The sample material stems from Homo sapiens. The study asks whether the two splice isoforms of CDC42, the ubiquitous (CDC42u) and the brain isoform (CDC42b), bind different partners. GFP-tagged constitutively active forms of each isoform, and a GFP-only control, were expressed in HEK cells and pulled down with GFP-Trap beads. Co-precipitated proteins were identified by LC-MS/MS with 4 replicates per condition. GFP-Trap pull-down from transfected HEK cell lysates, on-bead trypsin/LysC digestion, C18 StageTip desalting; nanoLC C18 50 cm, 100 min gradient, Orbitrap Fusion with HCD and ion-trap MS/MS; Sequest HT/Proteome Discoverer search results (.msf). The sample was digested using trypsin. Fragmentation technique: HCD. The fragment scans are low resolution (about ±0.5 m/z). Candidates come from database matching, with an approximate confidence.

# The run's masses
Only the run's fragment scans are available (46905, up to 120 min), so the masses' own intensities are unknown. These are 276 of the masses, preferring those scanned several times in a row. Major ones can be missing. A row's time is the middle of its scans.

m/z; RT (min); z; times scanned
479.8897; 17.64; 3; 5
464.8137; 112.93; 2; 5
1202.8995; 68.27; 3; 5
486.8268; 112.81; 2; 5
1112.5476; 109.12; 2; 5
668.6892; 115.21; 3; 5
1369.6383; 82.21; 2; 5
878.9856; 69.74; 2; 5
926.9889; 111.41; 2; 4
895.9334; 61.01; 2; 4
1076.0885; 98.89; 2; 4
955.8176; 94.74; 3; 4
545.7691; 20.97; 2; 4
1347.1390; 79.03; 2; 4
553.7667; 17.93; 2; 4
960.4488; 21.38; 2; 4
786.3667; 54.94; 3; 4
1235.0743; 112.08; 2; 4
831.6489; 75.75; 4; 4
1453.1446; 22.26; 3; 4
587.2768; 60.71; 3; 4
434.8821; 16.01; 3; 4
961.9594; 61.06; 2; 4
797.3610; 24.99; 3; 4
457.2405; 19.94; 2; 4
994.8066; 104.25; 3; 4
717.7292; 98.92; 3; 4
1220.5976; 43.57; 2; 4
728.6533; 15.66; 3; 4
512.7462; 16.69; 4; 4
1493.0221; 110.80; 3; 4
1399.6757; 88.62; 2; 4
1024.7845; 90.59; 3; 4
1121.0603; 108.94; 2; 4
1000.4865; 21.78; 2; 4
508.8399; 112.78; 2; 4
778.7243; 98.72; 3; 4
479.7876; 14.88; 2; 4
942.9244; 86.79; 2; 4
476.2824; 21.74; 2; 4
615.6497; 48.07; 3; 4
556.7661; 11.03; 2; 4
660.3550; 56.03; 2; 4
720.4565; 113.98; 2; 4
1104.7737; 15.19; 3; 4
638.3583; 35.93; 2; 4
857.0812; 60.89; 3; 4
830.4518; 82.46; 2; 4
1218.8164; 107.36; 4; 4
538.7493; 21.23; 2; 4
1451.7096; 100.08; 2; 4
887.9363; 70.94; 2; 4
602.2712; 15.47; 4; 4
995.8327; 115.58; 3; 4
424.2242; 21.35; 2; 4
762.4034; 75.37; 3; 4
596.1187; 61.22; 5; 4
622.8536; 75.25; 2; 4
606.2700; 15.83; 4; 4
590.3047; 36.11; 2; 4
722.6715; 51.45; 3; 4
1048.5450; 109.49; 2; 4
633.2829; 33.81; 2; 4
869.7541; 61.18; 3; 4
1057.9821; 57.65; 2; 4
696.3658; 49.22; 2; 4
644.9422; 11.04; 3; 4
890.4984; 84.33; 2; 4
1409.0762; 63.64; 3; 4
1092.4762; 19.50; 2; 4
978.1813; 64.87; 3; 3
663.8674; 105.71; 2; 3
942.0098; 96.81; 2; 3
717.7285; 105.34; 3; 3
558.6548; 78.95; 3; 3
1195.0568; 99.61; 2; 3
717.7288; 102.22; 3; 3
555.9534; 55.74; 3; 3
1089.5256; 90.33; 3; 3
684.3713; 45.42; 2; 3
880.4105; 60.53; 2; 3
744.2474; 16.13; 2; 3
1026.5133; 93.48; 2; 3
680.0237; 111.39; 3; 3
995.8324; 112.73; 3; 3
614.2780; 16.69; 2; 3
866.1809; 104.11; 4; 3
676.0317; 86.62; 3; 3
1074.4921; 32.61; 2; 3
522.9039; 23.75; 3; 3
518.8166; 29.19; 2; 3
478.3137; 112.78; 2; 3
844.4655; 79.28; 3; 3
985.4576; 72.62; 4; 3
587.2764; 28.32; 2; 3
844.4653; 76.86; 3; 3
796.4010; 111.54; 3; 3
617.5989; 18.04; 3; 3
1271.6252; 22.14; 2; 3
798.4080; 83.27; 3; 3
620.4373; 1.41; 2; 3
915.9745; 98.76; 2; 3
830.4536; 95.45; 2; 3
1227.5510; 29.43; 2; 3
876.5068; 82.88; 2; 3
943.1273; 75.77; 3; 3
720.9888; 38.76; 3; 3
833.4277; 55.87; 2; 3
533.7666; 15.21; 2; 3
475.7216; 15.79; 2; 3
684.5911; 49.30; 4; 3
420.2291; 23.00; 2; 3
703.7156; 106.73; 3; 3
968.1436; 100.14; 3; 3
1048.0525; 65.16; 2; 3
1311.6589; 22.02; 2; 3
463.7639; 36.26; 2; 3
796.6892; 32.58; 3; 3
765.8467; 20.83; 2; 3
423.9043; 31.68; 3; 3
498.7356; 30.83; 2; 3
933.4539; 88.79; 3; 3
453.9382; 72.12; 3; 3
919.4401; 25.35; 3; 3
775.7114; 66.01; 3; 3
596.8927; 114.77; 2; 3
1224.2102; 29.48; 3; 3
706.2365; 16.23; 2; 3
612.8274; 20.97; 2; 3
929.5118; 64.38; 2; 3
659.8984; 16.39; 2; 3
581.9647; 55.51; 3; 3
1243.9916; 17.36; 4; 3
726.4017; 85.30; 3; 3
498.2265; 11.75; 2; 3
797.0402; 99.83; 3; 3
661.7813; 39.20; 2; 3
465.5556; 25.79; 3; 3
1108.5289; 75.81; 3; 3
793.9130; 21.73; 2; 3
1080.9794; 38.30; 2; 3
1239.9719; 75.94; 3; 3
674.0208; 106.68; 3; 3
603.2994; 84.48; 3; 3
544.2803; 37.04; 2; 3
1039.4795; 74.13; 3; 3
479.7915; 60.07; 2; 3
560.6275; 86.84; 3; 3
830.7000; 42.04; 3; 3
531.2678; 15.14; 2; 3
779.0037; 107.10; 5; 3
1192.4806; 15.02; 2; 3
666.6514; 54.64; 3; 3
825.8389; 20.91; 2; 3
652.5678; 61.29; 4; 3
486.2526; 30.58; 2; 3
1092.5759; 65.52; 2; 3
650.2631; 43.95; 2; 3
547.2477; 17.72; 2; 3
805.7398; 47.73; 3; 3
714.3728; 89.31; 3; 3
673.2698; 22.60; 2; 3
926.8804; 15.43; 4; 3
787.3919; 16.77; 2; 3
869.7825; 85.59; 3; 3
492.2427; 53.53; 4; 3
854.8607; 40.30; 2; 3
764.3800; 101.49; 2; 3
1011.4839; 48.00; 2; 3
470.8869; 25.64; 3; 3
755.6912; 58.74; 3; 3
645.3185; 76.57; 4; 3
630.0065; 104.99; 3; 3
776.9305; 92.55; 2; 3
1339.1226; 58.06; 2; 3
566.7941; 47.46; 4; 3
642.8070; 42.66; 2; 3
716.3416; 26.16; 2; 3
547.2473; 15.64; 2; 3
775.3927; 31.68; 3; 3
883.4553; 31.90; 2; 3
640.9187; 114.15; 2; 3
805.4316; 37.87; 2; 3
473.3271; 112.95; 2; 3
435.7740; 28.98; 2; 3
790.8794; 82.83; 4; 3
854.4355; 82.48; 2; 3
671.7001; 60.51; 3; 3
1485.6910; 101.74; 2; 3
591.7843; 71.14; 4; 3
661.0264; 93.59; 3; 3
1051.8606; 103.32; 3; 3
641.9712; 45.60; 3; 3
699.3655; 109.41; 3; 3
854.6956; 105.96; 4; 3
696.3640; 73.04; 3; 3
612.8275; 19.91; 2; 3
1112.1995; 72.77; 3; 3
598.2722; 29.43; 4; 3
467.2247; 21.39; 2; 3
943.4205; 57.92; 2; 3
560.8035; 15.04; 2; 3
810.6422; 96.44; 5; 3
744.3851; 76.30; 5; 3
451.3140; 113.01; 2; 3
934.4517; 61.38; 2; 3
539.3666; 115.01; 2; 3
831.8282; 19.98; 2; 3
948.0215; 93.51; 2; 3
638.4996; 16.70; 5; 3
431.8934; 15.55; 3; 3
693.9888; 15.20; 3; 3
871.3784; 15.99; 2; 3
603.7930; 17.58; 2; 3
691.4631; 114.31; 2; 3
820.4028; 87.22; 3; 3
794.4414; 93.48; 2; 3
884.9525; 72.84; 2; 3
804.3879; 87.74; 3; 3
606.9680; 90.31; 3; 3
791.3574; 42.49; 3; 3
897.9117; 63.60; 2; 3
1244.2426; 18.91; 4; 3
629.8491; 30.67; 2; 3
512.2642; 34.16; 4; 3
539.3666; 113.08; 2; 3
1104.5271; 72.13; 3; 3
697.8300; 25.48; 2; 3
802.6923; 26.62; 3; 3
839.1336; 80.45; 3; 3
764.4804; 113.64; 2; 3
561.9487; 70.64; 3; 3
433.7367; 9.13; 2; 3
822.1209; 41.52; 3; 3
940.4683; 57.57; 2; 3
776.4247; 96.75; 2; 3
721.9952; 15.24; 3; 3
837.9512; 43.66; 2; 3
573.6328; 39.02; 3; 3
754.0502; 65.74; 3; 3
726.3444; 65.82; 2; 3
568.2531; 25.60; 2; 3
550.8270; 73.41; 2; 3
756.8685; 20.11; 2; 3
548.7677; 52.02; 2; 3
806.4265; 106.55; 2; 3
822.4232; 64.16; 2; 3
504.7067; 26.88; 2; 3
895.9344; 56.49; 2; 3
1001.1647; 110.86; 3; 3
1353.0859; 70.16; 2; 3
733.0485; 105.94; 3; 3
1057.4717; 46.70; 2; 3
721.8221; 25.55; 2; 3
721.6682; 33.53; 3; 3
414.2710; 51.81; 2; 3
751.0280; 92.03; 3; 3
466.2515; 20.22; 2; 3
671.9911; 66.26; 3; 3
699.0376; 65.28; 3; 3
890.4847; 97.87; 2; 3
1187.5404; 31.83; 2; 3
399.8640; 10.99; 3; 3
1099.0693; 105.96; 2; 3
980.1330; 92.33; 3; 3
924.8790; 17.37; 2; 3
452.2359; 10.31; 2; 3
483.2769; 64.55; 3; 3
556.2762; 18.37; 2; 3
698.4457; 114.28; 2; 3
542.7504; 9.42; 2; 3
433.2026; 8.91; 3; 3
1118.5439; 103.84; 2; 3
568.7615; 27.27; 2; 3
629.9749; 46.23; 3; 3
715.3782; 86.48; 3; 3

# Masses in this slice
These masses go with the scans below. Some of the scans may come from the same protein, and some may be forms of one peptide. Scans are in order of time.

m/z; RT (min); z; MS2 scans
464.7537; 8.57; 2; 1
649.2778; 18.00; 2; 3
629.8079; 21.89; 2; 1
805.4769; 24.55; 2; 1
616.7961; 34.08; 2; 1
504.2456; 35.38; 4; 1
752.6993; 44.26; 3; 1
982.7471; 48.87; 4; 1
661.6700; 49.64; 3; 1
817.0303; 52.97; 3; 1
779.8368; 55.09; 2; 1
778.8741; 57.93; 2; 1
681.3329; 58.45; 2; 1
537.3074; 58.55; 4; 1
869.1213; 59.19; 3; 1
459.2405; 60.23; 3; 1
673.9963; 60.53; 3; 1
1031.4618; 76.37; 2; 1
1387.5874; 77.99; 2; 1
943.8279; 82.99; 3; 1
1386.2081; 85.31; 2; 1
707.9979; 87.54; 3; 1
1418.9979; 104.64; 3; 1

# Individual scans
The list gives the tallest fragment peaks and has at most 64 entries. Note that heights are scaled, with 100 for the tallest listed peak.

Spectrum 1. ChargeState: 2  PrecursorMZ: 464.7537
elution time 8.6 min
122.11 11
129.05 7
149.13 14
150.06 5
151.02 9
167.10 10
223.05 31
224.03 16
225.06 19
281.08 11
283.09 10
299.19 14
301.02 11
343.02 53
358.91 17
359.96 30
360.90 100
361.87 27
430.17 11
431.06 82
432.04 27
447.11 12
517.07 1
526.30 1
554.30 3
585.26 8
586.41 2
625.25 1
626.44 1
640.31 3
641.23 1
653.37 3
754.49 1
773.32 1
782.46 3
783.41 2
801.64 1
Ion assignments:
360.90	y_2
129.05	b_2
782.46	y_7-H2O
343.02	b_4 or y_2-H2O
361.87	y_2 M+1
Peptide: GATLPGAWR - 0.60; M[Oxidation]QRVPGPK - 0.05
Protein: Sodium-dependent serotonin transporter (SLC6A4, P31645), if the peptide is right

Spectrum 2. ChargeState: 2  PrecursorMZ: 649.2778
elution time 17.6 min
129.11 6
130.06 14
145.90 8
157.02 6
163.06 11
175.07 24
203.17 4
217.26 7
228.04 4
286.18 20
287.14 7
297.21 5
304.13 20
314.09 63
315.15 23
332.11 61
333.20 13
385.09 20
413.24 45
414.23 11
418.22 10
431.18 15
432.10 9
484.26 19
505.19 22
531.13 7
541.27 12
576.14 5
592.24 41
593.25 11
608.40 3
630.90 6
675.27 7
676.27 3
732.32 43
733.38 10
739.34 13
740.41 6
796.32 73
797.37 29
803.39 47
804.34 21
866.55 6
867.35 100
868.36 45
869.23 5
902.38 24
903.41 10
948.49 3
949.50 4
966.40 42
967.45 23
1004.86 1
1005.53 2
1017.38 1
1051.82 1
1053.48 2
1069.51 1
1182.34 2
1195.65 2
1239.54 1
Ion assignments: no ion series assigned
Peptide: unknown

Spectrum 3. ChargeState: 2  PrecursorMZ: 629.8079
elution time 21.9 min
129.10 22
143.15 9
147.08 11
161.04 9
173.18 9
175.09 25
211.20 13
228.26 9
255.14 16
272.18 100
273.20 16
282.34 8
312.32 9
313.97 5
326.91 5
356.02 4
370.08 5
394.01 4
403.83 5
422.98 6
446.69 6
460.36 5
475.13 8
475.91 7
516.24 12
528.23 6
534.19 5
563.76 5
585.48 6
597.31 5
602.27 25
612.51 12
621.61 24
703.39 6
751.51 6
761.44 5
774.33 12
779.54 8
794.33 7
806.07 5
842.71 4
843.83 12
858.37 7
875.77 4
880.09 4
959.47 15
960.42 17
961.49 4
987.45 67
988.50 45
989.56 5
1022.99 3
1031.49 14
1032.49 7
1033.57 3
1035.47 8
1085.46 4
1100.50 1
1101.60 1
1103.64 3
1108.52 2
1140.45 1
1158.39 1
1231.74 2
Ion assignments:
175.09	y_1
272.18	y_2
703.39	y_7
774.33	y_8
960.42	y_9
1031.49	y_10
516.24	y_10^2+
228.26	b_2
858.37	b_9
987.45	b_10
255.14	y_2-NH3
211.20	b_2-NH3
528.23	a_5
959.47	a_10
621.61	precursor-NH3^2+
961.49	y_9 M+1
988.50	b_10 M+1
1032.49	y_10 M+1
Peptide: ARAWAGGMGEPR - 0.99
Protein: Probable N-acetyltransferase 14 (NAT14, Q8WUY8)

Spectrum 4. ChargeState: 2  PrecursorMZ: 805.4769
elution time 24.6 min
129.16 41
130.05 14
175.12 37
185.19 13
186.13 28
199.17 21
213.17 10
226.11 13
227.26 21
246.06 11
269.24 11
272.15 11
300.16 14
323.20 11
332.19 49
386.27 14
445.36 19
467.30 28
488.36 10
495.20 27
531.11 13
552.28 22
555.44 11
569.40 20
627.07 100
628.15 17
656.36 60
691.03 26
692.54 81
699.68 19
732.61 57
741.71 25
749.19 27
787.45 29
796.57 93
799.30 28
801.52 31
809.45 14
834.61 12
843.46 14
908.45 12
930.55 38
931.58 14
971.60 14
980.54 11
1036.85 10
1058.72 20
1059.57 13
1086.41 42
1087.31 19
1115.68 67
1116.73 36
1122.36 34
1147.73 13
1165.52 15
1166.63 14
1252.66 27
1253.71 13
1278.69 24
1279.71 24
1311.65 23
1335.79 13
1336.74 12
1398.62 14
Ion assignments:
332.19	y_3
445.36	y_4
801.52	y_8
930.55	y_9
1058.72	y_10
1115.68	y_11
1252.66	y_12
627.07	y_12^2+
692.54	y_13^2+
749.19	y_14^2+
227.26	b_2
495.20	b_4
552.28	b_5
809.45	b_7
908.45	b_8
1165.52	b_11
1278.69	b_12
1335.79	b_13
732.61	b_14^2+
129.16	y_1-H2O
199.17	a_2
467.30	a_4
796.57	precursor-H2O^2+
931.58	y_9 M+1
1059.57	y_10 M+1
1116.73	y_11 M+1
1166.63	b_11 M+1
1253.71	y_12 M+1
1279.71	b_12 M+1
1336.74	b_13 M+1
Peptide: LLMHGKEVGSIIGKK - 0.99
Protein: Poly(rC)-binding protein 1 (PCBP1, Q15365) (or a close relative)

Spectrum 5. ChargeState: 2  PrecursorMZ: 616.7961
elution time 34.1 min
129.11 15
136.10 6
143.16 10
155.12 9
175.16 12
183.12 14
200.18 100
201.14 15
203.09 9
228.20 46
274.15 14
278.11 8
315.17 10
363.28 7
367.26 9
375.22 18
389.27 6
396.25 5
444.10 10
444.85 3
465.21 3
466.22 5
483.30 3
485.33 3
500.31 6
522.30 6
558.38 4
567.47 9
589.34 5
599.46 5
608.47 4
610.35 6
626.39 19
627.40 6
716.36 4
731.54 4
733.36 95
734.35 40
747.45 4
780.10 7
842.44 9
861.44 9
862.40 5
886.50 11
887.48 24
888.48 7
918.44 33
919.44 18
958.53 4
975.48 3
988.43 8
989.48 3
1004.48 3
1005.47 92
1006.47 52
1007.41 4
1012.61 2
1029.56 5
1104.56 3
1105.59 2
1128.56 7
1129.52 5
Ion assignments:
175.16	y_1
278.11	y_2
375.22	y_3
522.30	y_4
733.36	y_6
367.26	y_6^2+
861.44	y_7
918.44	y_8
1005.47	y_9
228.20	b_2
315.17	b_3
500.31	b_5
716.36	y_6-NH3
988.43	y_9-NH3
483.30	b_5-NH3
200.18	a_2
734.35	y_6 M+1
862.40	y_7 M+1
919.44	y_8 M+1
989.48	y_9-NH3 M+1
1006.47	y_9 M+1
Peptide: NLSGQPNFPCR - 0.90
Protein: Transmembrane 9 superfamily member 3 (TM9SF3, Q9HD45)

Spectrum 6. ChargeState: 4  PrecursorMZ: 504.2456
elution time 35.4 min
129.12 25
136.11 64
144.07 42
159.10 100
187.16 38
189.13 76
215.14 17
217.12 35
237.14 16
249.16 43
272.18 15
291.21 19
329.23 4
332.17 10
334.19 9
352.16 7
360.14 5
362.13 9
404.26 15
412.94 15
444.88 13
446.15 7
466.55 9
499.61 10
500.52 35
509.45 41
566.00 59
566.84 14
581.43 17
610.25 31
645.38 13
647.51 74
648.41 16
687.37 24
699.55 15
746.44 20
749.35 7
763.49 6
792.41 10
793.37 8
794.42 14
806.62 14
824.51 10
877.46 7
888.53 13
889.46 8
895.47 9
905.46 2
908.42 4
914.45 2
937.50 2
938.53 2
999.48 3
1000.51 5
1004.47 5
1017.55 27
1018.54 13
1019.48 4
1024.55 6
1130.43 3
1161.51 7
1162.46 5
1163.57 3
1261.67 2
Ion assignments:
687.37	y_5
824.51	y_6
412.94	y_6^2+
937.50	y_7
1024.55	y_8
1161.51	y_9
581.43	y_9^2+
699.55	y_11^2+
749.35	y_12^2+
806.62	y_13^2+
610.25	y_15^3+
187.16	b_2
360.14	b_10^3+
404.26	y_3-NH3
159.10	a_2
136.11	imm Y
1162.46	y_9 M+1
Peptide: SVSEDVHVHSLHCYFVR - 0.90
Protein: Acyl-coenzyme A thioesterase 8 (ACOT8, O14734)

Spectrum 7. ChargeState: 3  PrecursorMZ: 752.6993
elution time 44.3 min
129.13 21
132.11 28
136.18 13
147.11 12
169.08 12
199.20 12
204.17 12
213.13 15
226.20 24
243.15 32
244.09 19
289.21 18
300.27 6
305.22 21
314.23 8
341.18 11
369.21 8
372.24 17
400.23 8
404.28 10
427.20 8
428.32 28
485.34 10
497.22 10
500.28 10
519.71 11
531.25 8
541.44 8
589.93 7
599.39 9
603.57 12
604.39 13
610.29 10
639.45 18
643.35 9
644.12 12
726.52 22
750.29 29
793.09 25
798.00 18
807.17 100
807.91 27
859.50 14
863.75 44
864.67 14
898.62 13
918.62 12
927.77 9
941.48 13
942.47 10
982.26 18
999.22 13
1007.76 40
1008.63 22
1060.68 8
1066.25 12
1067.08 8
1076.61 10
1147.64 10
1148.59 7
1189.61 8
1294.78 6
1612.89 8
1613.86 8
Ion assignments:
147.11	y_1
204.17	y_2
305.22	y_3
404.28	y_4
1060.68	y_10
1147.64	y_11
1612.89	y_16
807.17	y_16^2+
863.75	y_17^2+
927.77	y_18^2+
1007.76	y_20^2+
243.15	b_2
300.27	b_3
531.25	b_5
644.12	b_6
129.13	y_1-H2O
226.20	b_2-NH3
589.93	b_12-H2O^2+
1148.59	y_11 M+1
1613.86	y_16 M+1
Peptide: NQGCQLPGSSHSFQGPNLVTGK - 0.90
Protein: RNA polymerase II-associated protein 1 (RPAP1, Q9BWH6)

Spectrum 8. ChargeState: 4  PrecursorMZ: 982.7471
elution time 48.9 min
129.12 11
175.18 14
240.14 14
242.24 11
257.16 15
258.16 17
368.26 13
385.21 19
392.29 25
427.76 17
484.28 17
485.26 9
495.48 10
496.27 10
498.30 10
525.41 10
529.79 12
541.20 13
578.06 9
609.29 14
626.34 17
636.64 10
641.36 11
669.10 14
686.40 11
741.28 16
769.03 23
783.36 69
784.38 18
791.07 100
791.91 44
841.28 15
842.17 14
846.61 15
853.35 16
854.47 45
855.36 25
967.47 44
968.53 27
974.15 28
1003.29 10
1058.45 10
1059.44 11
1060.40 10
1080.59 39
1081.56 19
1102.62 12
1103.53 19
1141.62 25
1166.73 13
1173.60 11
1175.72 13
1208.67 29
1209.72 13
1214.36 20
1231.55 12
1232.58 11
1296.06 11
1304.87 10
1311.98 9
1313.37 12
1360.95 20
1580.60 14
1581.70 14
Ion assignments:
175.18	y_1
686.40	y_6
783.36	y_7
392.29	y_7^2+
1058.45	y_10
529.79	y_10^2+
1581.70	y_15
1175.72	y_21^2+
1296.06	y_23^2+
484.28	b_4
741.28	b_6
967.47	b_8
1080.59	b_9
1208.67	b_10
669.10	b_11^2+
1173.60	b_19^2+
1102.62	y_20-H2O^2+
1166.73	y_21-H2O^2+
129.12	a_1
427.76	b_7^2+ or y_8^2+
854.47	b_7 or y_8
784.38	y_7 M+1
968.53	b_8 M+1
1081.56	b_9 M+1
1209.72	b_10 M+1
Peptide: RAQQEQLLLQKQLQQQQQQPPSQ[+0.9840]LCTAPASSHER as its M+1 isotope - 0.50; RAQQEQLLLQKQLQQQQQQ[+0.9840]PPSQLCTAPASSHER as its M+1 isotope - 0.15; RAQQEQLLLQKQLQQQQQQPPSQLCTAPASSHER as its M+2 isotope - 0.10
Protein: PALM2-AKAP2 fusion protein (PALM2AKAP2, Q9Y2D5), if the peptide is right

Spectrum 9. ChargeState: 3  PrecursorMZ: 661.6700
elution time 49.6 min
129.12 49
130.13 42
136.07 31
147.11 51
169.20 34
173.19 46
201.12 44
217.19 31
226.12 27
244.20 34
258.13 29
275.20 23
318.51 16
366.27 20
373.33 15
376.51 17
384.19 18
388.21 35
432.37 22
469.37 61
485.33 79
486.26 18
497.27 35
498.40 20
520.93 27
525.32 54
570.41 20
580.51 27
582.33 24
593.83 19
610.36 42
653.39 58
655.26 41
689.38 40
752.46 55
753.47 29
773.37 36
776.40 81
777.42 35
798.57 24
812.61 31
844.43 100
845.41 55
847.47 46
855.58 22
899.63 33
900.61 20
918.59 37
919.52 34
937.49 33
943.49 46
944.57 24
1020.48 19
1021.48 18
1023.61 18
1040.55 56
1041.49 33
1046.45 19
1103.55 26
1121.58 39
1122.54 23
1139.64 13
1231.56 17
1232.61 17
Ion assignments:
147.11	y_1
275.20	y_2
388.21	y_3
525.32	y_4
653.39	y_5
752.46	y_6
937.49	y_8
469.37	y_8^2+
1040.55	y_9
520.93	y_9^2+
1139.64	y_10
812.61	y_14^2+
580.51	y_15^3+
497.27	b_4
610.36	b_5
773.37	b_6
844.43	b_7
943.49	b_8
1046.45	b_9
1103.55	b_10
1231.56	b_11
798.57	b_14^2+
129.12	y_1-H2O
258.13	y_2-NH3
217.19	a_2
582.33	a_5
570.41	y_10^2+ or b_15^3+
136.07	imm Y
753.47	y_6 M+1
845.41	b_7 M+1
944.57	b_8 M+1
1041.49	y_9 M+1
1232.61	b_11 M+1
Peptide: LMDHIYAVCGQVQHLQK - 0.90
Protein: Conserved oligomeric Golgi complex subunit 5 (COG5, Q9UP83)

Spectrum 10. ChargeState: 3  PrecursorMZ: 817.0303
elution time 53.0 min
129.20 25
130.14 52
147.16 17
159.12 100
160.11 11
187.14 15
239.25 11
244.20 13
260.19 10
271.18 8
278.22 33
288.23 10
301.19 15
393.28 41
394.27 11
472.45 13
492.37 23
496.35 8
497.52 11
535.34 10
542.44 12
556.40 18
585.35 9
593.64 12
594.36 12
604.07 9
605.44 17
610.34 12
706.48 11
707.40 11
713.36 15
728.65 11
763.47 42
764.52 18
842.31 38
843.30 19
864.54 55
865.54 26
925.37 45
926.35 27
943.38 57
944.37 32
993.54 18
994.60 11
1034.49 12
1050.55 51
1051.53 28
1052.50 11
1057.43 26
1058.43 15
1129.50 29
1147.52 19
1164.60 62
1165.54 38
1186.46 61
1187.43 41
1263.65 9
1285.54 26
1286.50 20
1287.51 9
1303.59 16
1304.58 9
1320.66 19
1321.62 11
Ion assignments:
147.16	y_1
278.22	y_2
393.28	y_3
492.37	y_4
605.44	y_5
706.48	y_6
763.47	y_7
864.54	y_8
993.54	y_9
497.52	y_9^2+
1050.55	y_10
1164.60	y_11
1263.65	y_12
1320.66	y_13
239.25	b_2
496.35	b_4
610.34	b_5
713.36	b_6
842.31	b_7
943.38	b_8
472.45	b_8^2+
1129.50	b_9
1186.46	b_10
1285.54	b_11
129.20	y_1-H2O
130.14	y_1-NH3
260.19	y_2-H2O
925.37	b_8-H2O
1147.52	y_21-H2O^2+ or y_11-NH3
159.12	imm W
394.27	y_3 M+1
764.52	y_7 M+1
843.30	b_7 M+1
865.54	y_8 M+1
944.37	b_8 M+1
994.60	y_9 M+1
1051.53	y_10 M+1
1165.54	y_11 M+1
1187.43	b_10 M+1
1286.50	b_11 M+1
1321.62	y_13 M+1
Peptide: HTQENCETWGVNGETGTLVDMK - 0.90
Protein: T-complex protein 1 subunit gamma (CCT3, P49368)

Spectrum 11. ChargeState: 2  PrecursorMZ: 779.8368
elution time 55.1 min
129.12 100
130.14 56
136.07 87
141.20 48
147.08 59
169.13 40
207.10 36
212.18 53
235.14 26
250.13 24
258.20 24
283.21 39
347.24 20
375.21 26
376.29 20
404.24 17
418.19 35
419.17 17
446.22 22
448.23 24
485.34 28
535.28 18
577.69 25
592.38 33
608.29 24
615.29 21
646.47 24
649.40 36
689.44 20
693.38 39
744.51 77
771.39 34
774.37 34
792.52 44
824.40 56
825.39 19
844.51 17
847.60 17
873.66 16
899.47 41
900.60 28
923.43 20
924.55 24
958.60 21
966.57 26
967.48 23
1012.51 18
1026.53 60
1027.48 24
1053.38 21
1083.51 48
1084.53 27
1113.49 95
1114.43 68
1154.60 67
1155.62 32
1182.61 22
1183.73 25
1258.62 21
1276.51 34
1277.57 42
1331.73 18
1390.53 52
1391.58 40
Ion assignments:
147.08	y_1
448.23	y_3
535.28	y_4
592.38	y_5
693.38	y_6
824.40	y_7
923.43	y_8
1026.53	y_9
1113.49	y_10
1276.51	y_11
1390.53	y_12
744.51	y_13^2+
169.13	b_2
283.21	b_3
446.22	b_4
967.48	b_9
129.12	y_1-H2O
1258.62	y_11-H2O
141.20	a_2
418.19	a_4
608.29	a_6
136.07	imm Y
825.39	y_7 M+1
1027.48	y_9 M+1
1114.43	y_10 M+1
1391.58	y_12 M+1
Peptide: APNYSCVMTGSWDK - 0.90
Protein: mRNA export factor RAE1 (RAE1, P78406)

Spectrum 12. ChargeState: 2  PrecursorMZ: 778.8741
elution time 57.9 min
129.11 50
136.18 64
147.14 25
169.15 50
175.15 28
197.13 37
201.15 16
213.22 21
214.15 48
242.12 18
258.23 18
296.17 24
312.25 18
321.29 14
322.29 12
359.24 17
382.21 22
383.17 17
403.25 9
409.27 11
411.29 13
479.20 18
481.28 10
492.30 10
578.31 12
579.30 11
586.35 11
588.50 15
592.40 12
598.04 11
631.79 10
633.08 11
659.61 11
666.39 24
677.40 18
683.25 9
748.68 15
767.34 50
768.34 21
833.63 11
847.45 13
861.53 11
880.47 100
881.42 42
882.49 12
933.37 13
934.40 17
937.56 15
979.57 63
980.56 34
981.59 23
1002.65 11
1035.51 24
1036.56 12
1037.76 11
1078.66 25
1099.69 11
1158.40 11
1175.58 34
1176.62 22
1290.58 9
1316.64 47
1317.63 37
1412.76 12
Ion assignments:
175.15	y_1
666.39	y_5
767.34	y_6
880.47	y_7
979.57	y_8
1078.66	y_9
1175.58	y_10
588.50	y_10^2+
1290.58	y_11
382.21	b_3
479.20	b_4
578.31	b_5
677.40	b_6
768.34	y_6 M+1
881.42	y_7 M+1
980.56	y_8 M+1
1176.62	y_10 M+1
Peptide: YCDPVVLTYQAER - 0.90
Protein: CCR4-NOT transcription complex subunit 1 (CNOT1, A5YKK6)

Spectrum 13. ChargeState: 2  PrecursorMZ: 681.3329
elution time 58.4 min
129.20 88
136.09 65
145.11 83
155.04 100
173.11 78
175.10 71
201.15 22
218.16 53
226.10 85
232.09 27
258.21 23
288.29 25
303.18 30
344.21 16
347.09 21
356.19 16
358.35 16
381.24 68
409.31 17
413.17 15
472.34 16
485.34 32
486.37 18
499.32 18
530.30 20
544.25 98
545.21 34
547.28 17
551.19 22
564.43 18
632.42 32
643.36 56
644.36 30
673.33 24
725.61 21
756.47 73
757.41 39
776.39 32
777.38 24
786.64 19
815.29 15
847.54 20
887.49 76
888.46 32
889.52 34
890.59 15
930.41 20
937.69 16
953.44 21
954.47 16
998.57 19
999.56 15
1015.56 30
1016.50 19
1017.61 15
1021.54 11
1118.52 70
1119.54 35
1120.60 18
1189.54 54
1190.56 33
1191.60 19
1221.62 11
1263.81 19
Ion assignments:
218.16	y_2
381.24	y_3
544.25	y_4
643.36	y_5
756.47	y_6
887.49	y_7
1015.56	y_8
1118.52	y_9
1189.54	y_10
173.11	b_2
347.09	b_4
129.20	y_1-H2O
201.15	y_2-NH3
998.57	y_8-NH3
155.04	b_2-H2O
226.10	b_3-H2O
145.11	a_2
953.44	a_9
136.09	imm Y
545.21	y_4 M+1
644.36	y_5 M+1
757.41	y_6 M+1
888.46	y_7 M+1
999.56	y_8-NH3 M+1
1016.50	y_8 M+1
1119.54	y_9 M+1
1190.56	y_10 M+1
Peptide: ATACQMLVYYAK - 0.90
Protein: Ran-binding protein 6 (RANBP6, O60518)

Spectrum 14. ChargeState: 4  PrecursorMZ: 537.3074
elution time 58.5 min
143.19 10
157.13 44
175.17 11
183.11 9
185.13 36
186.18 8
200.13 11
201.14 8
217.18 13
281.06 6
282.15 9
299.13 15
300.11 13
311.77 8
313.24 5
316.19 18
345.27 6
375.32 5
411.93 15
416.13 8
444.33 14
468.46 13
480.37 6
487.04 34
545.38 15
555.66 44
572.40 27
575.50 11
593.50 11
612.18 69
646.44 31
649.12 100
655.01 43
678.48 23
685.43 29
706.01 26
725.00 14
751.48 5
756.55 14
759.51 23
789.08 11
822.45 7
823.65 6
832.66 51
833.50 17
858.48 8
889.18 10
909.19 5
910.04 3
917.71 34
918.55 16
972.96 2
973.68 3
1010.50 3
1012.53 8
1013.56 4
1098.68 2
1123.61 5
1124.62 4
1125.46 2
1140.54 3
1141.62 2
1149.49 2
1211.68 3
Ion assignments:
175.17	y_1
345.27	y_3
444.33	y_4
572.40	y_5
685.43	y_6
822.45	y_7
411.93	y_7^2+
468.46	y_8^2+
725.00	y_12^2+
789.08	y_13^2+
832.66	y_14^2+
555.66	y_14^3+
889.18	y_15^2+
917.71	y_16^2+
612.18	y_16^3+
655.01	y_17^3+
678.48	y_18^3+
185.13	b_2
313.24	b_3
1211.68	b_11
157.13	a_2 or y_1-H2O
Peptide: LAQGISQLDRELHLQVVAR - 0.99
Protein: Conserved oligomeric Golgi complex subunit 5 (COG5, Q9UP83)

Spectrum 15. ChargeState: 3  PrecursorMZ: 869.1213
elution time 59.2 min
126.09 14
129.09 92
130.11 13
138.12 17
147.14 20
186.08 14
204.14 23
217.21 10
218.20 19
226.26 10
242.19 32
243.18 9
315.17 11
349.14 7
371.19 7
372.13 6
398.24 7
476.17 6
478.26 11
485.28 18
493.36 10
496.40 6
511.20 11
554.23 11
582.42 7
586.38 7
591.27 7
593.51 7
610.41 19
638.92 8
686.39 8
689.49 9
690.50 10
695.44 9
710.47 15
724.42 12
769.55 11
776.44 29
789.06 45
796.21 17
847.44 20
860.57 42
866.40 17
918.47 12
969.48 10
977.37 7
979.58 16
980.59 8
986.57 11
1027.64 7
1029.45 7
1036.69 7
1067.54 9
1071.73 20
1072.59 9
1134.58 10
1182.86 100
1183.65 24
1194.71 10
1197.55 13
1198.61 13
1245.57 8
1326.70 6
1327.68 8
Ion assignments:
147.14	y_1
218.20	y_2
476.17	y_4
710.47	y_6
866.40	y_8
979.58	y_9
1197.55	y_11
1326.70	y_12
1182.86	y_22^2+
789.06	y_22^3+
242.19	b_2
511.20	b_5
1194.71	b_22^2+
129.09	y_1-H2O
918.47	y_17-H2O^2+
724.42	a_7
493.36	b_5-H2O or b_14-H2O^3+
980.59	y_9 M+1
Peptide: LKPGDQLVSVNKESMIGVSFEEAK - 0.90
Protein: Syntaxin-binding protein 4 (STXBP4, Q6ZWJ1)

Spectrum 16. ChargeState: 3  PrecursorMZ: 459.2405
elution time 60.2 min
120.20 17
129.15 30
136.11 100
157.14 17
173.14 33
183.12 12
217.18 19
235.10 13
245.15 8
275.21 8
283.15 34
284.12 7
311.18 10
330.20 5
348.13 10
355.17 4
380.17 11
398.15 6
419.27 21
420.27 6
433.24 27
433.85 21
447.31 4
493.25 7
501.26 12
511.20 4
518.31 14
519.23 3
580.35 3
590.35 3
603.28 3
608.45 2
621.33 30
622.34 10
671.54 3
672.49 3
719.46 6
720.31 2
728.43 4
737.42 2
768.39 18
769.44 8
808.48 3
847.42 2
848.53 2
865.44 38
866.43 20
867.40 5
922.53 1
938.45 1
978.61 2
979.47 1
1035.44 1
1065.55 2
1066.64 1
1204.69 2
Ion assignments:
275.21	y_2
419.27	y_4
518.31	y_5
621.33	y_6
768.39	y_7
865.44	y_8
433.24	y_8^2+
978.61	y_9
1065.55	y_10
398.15	b_3
511.20	b_4
129.15	y_1-H2O
501.26	y_5-NH3
603.28	y_6-H2O
847.42	y_8-H2O
380.17	b_3-H2O
493.25	b_4-H2O
590.35	b_5-H2O
737.42	b_6-H2O
283.15	a_2
580.35	a_5
311.18	b_2 or y_6^2+
120.20	imm F
136.11	imm Y
420.27	y_4 M+1
519.23	y_5 M+1
622.34	y_6 M+1
769.44	y_7 M+1
848.53	y_8-H2O M+1
866.43	y_8 M+1
979.47	y_9 M+1
1066.64	y_10 M+1
Peptide: YFSLPFCVGSKK - 0.90
Protein: Transmembrane 9 superfamily member 3 (TM9SF3, Q9HD45)

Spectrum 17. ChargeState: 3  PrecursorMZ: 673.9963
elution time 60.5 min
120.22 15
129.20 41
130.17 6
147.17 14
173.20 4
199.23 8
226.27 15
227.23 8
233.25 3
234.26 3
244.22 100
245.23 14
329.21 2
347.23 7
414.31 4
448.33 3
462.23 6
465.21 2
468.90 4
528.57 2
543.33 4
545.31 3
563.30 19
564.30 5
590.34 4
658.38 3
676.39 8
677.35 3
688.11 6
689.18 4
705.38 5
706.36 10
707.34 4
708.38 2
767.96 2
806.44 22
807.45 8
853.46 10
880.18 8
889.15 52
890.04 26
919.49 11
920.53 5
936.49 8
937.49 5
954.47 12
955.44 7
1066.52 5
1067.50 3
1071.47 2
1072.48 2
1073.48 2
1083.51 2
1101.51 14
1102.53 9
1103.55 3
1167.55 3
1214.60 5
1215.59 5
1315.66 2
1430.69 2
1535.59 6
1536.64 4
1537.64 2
Ion assignments:
147.17	y_1
244.22	y_2
590.34	y_5
705.38	y_6
806.44	y_7
919.49	y_8
1066.52	y_9
1167.55	y_10
414.31	b_4
543.33	b_5
706.36	b_6
853.46	b_7
954.47	b_8
1101.51	b_9
1214.60	b_10
1315.66	b_11
1430.69	b_12
889.15	b_15^2+
129.20	y_1-H2O
226.27	y_2-H2O
936.49	b_8-H2O
468.90	b_8-H2O^2+
1083.51	b_9-H2O
120.22	imm F
707.34	b_6 M+1
807.45	y_7 M+1
920.53	y_8 M+1
955.44	b_8 M+1
1067.50	y_9 M+1
1102.53	b_9 M+1
1215.59	b_10 M+1
Peptide: KIGDEYFTFITDCKDPK - 0.90
Protein: T-complex protein 1 subunit gamma (CCT3, P49368)

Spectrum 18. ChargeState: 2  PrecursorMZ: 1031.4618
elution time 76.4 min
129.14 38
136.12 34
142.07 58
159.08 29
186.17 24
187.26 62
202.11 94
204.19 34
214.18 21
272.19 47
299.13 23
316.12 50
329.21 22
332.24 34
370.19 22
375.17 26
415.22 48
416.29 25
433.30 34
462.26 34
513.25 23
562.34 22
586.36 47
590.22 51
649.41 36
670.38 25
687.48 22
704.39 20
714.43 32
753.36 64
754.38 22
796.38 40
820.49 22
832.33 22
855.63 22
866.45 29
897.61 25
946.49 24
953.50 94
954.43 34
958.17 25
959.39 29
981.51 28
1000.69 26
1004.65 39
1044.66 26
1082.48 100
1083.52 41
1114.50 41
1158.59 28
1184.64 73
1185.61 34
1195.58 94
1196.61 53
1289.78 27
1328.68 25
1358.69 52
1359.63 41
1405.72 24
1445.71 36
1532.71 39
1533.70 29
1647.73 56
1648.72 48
Ion assignments:
272.19	y_2
375.17	y_3
462.26	y_4
590.22	y_5
753.36	y_6
866.45	y_7
953.50	y_8
1082.48	y_9
1195.58	y_10
1358.69	y_11
1445.71	y_12
1532.71	y_13
1647.73	y_14
202.11	b_2
316.12	b_3
415.22	b_4
704.39	b_7
299.13	b_3-NH3
513.25	b_5-NH3
136.12	imm Y
754.38	y_6 M+1
954.43	y_8 M+1
1083.52	y_9 M+1
1359.63	y_11 M+1
1533.70	y_13 M+1
1648.72	y_14 M+1
Peptide: NSNVDSSYLESLYQSCPR - 0.90
Protein: Zinc finger CCCH-type antiviral protein 1 (ZC3HAV1, Q7Z2W4)

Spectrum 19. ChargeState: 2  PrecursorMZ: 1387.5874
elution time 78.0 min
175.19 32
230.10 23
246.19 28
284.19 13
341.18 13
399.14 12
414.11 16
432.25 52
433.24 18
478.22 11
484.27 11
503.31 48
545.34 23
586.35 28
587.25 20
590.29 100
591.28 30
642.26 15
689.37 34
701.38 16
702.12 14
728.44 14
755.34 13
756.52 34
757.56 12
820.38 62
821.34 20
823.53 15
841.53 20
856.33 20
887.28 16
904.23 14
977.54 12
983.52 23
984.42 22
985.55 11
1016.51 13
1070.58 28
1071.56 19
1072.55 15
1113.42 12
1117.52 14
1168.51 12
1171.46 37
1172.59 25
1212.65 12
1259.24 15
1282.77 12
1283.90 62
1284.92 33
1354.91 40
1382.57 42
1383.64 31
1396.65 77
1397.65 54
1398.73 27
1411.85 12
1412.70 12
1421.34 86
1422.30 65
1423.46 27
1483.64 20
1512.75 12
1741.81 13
Ion assignments:
175.19	y_1
246.19	y_2
432.25	y_3
503.31	y_4
590.29	y_5
689.37	y_6
820.38	y_7
983.52	y_8
1070.58	y_9
1171.46	y_10
1396.65	y_12
756.52	y_13^2+
1741.81	y_15
230.10	b_2
545.34	b_5
414.11	b_4-H2O
642.26	b_6-NH3
755.34	b_7-H2O
887.28	b_8-NH3
1016.51	b_9-NH3
433.24	y_3 M+1
591.28	y_5 M+1
821.34	y_7 M+1
1071.56	y_9 M+1
1172.59	y_10 M+1
1397.65	y_12 M+1
Peptide: TQSDLNNMEDDDPQTSYMVSAWAR - 0.99
Protein: Ran-binding protein 6 (RANBP6, O60518)

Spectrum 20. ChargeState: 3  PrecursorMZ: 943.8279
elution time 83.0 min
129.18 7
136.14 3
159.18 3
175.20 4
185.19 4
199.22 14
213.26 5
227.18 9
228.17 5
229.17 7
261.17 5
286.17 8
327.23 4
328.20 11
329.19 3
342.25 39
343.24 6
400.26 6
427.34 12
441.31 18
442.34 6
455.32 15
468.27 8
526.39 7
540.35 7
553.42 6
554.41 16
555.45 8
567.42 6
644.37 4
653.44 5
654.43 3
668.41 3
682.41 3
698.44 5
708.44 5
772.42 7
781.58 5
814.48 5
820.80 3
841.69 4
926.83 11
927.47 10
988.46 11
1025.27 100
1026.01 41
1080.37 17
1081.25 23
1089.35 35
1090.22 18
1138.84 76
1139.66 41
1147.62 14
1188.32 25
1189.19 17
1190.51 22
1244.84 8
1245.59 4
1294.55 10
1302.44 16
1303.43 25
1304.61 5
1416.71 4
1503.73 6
Ion assignments:
644.37	y_11^2+
926.83	y_16^2+
1025.27	y_18^2+
1089.35	y_19^2+
1138.84	y_20^2+
1188.32	y_21^2+
1244.84	y_22^2+
1302.44	y_23^2+
227.18	b_2
342.25	b_3
455.32	b_4
554.41	b_5
653.44	b_6
781.58	b_7
129.18	y_1-H2O
261.17	y_2-NH3
814.48	b_15-H2O^2+
199.22	a_2
427.34	a_4
526.39	a_5
Peptide: LLDLVVQPVPRPSQCSEFIQQSSMK - 0.90
Protein: Protein ELYS (AHCTF1, Q8WYP5)

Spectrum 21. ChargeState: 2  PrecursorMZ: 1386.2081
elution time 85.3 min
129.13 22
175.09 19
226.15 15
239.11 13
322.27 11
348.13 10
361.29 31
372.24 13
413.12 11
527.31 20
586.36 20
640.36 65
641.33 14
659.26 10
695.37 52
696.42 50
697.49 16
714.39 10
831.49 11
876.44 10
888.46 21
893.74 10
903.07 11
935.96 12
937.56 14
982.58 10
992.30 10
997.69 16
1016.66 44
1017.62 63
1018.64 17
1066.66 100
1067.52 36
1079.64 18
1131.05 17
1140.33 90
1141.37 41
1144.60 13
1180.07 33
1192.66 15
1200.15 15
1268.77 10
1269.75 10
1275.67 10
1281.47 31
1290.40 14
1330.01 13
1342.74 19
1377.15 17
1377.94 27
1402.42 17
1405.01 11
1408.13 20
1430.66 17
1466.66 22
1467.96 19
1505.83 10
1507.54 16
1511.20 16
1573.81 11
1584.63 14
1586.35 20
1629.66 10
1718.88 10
Ion assignments:
175.09	y_1
361.29	y_3
831.49	y_7
888.46	y_8
1017.62	y_9
1342.74	y_12
982.58	y_19^2+
1066.66	y_21^2+
1281.47	y_25^2+
1330.01	y_26^2+
640.36	b_6
1016.66	b_10
1144.60	b_11
1377.15	precursor-H2O^2+
641.33	b_6 M+1
1018.64	y_9 M+1
Peptide: LPGAWDPAAHQGGNGVLLEGELIDVSR - 0.99
Protein: Arpin (ARPIN, Q7Z6K5)

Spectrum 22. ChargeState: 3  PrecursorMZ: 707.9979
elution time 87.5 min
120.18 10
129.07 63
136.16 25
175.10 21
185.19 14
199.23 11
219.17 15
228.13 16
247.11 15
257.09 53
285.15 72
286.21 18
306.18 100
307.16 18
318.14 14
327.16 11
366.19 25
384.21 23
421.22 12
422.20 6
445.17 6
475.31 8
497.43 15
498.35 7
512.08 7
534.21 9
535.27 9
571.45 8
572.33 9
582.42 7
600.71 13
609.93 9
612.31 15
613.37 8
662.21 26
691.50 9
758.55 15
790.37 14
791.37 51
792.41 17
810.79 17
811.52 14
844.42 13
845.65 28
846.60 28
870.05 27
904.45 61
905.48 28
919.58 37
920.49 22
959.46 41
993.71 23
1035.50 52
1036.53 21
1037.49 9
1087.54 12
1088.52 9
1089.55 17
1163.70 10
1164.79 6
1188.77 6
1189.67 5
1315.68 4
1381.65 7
Ion assignments:
175.10	y_1
306.18	y_2
421.22	y_3
534.21	y_4
791.37	y_6
904.45	y_7
1035.50	y_8
1163.70	y_9
582.42	y_9^2+
1381.65	y_11
691.50	y_11^2+
870.05	y_14^2+
919.58	y_15^2+
285.15	b_2
384.21	b_3
497.43	b_4
612.31	b_5
844.42	b_7
959.46	b_8
1087.54	b_9
609.93	b_10^2+
366.19	b_3-H2O
535.27	b_9-H2O^2+
257.09	a_2
120.18	imm F
498.35	b_4 M+1
613.37	b_5 M+1
792.41	y_6 M+1
905.48	y_7 M+1
1036.53	y_8 M+1
1088.52	b_9 M+1
1164.79	y_9 M+1
Peptide: HFVLDECDKMLEQLDMR - 0.90
Protein: ATP-dependent RNA helicase DDX39A (DDX39A, O00148)

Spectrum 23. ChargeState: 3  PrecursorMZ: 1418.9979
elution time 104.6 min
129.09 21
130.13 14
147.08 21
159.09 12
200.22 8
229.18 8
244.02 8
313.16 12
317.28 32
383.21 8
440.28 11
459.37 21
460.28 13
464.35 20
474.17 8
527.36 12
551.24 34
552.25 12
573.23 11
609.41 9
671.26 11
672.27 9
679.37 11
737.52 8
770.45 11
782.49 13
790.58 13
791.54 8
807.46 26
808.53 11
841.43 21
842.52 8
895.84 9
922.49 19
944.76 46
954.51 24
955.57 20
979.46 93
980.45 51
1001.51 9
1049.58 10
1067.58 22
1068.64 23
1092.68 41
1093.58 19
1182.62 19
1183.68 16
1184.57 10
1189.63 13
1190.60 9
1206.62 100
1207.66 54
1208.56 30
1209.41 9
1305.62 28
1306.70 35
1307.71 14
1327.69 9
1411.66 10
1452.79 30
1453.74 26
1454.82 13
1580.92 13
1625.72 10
Ion assignments:
147.08	y_1
317.28	y_3
464.35	y_4
551.24	y_5
679.37	y_6
807.46	y_7
922.49	y_8
979.46	y_9
1206.62	y_11
1305.62	y_12
1452.79	y_13
1580.92	y_14
459.37	b_5
671.26	b_7
770.45	b_8
841.43	b_9
954.51	b_10
1067.58	b_11
1182.62	b_12
1411.66	b_14
1625.72	b_16
129.09	y_1-H2O
1189.63	y_11-NH3
1306.70	y_23-H2O^2+
313.16	b_4-H2O
1049.58	b_11-H2O
1092.68	y_10 or b_21-H2O^2+
159.09	imm W
552.25	y_5 M+1
808.53	y_7 M+1
842.52	b_9 M+1
980.45	y_9 M+1
1183.68	b_12 M+1
1190.60	y_11-NH3 M+1
1207.66	y_11 M+1
1453.74	y_13 M+1
Peptide: TASAKPDVALLDTQDVENMSDDDGWQFVNLGDQQSFGIK - 0.99
Protein: Ran-binding protein 6 (RANBP6, O60518)

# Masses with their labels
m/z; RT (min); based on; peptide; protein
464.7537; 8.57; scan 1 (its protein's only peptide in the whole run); GATLPGAWR (uncertain); SLC6A4, if the peptide is right (rests on one peptide)
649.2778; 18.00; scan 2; unknown; -
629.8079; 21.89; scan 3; ARAWAGGMGEPR; NAT14
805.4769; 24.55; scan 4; LLMHGKEVGSIIGKK; PCBP1 (or a close relative)
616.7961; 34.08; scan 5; NLSGQPNFPCR; TM9SF3
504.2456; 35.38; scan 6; SVSEDVHVHSLHCYFVR; ACOT8
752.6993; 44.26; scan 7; NQGCQLPGSSHSFQGPNLVTGK; RPAP1
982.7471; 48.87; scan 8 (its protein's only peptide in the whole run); RAQQEQLLLQKQLQQQQQQPPSQ[+0.9840]LCTAPASSHER as its M+1 isotope (uncertain); PALM2AKAP2, if the peptide is right (rests on one peptide)
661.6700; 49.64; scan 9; LMDHIYAVCGQVQHLQK; COG5
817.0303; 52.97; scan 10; HTQENCETWGVNGETGTLVDMK; CCT3
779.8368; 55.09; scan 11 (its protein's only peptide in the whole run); APNYSCVMTGSWDK; RAE1 (rests on one peptide)
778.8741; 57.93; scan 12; YCDPVVLTYQAER; CNOT1
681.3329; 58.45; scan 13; ATACQMLVYYAK; RANBP6
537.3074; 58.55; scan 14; LAQGISQLDRELHLQVVAR; COG5
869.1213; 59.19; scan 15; LKPGDQLVSVNKESMIGVSFEEAK; STXBP4
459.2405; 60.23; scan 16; YFSLPFCVGSKK; TM9SF3
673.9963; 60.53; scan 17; KIGDEYFTFITDCKDPK; CCT3
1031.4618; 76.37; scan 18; NSNVDSSYLESLYQSCPR; ZC3HAV1
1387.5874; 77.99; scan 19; TQSDLNNMEDDDPQTSYMVSAWAR; RANBP6
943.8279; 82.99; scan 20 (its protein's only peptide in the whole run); LLDLVVQPVPRPSQCSEFIQQSSMK; AHCTF1 (rests on one peptide)
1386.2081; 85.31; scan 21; LPGAWDPAAHQGGNGVLLEGELIDVSR; ARPIN
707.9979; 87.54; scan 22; HFVLDECDKMLEQLDMR; DDX39A
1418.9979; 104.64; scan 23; TASAKPDVALLDTQDVENMSDDDGWQFVNLGDQQSFGIK; RANBP6

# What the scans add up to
- Scans 5 and 16: 2 peptides of Transmembrane 9 superfamily member 3 (TM9SF3, Q9HD45). These scans cover residues 60-71 and 419-429 of its 589 residues.
- Scans 9 and 14: 2 peptides of Conserved oligomeric Golgi complex subunit 5 (COG5, Q9UP83). These scans cover residues 95-113 and 337-353 of its 860 residues.
- Scans 10 and 17: 2 peptides of T-complex protein 1 subunit gamma (CCT3, P49368). These scans cover residues 354-370 and 470-491 of its 545 residues.
- Scans 13, 19 and 23: 3 peptides of Ran-binding protein 6 (RANBP6, O60518). These scans cover residues 595-618, 641-679 and 687-698 of its 1105 residues.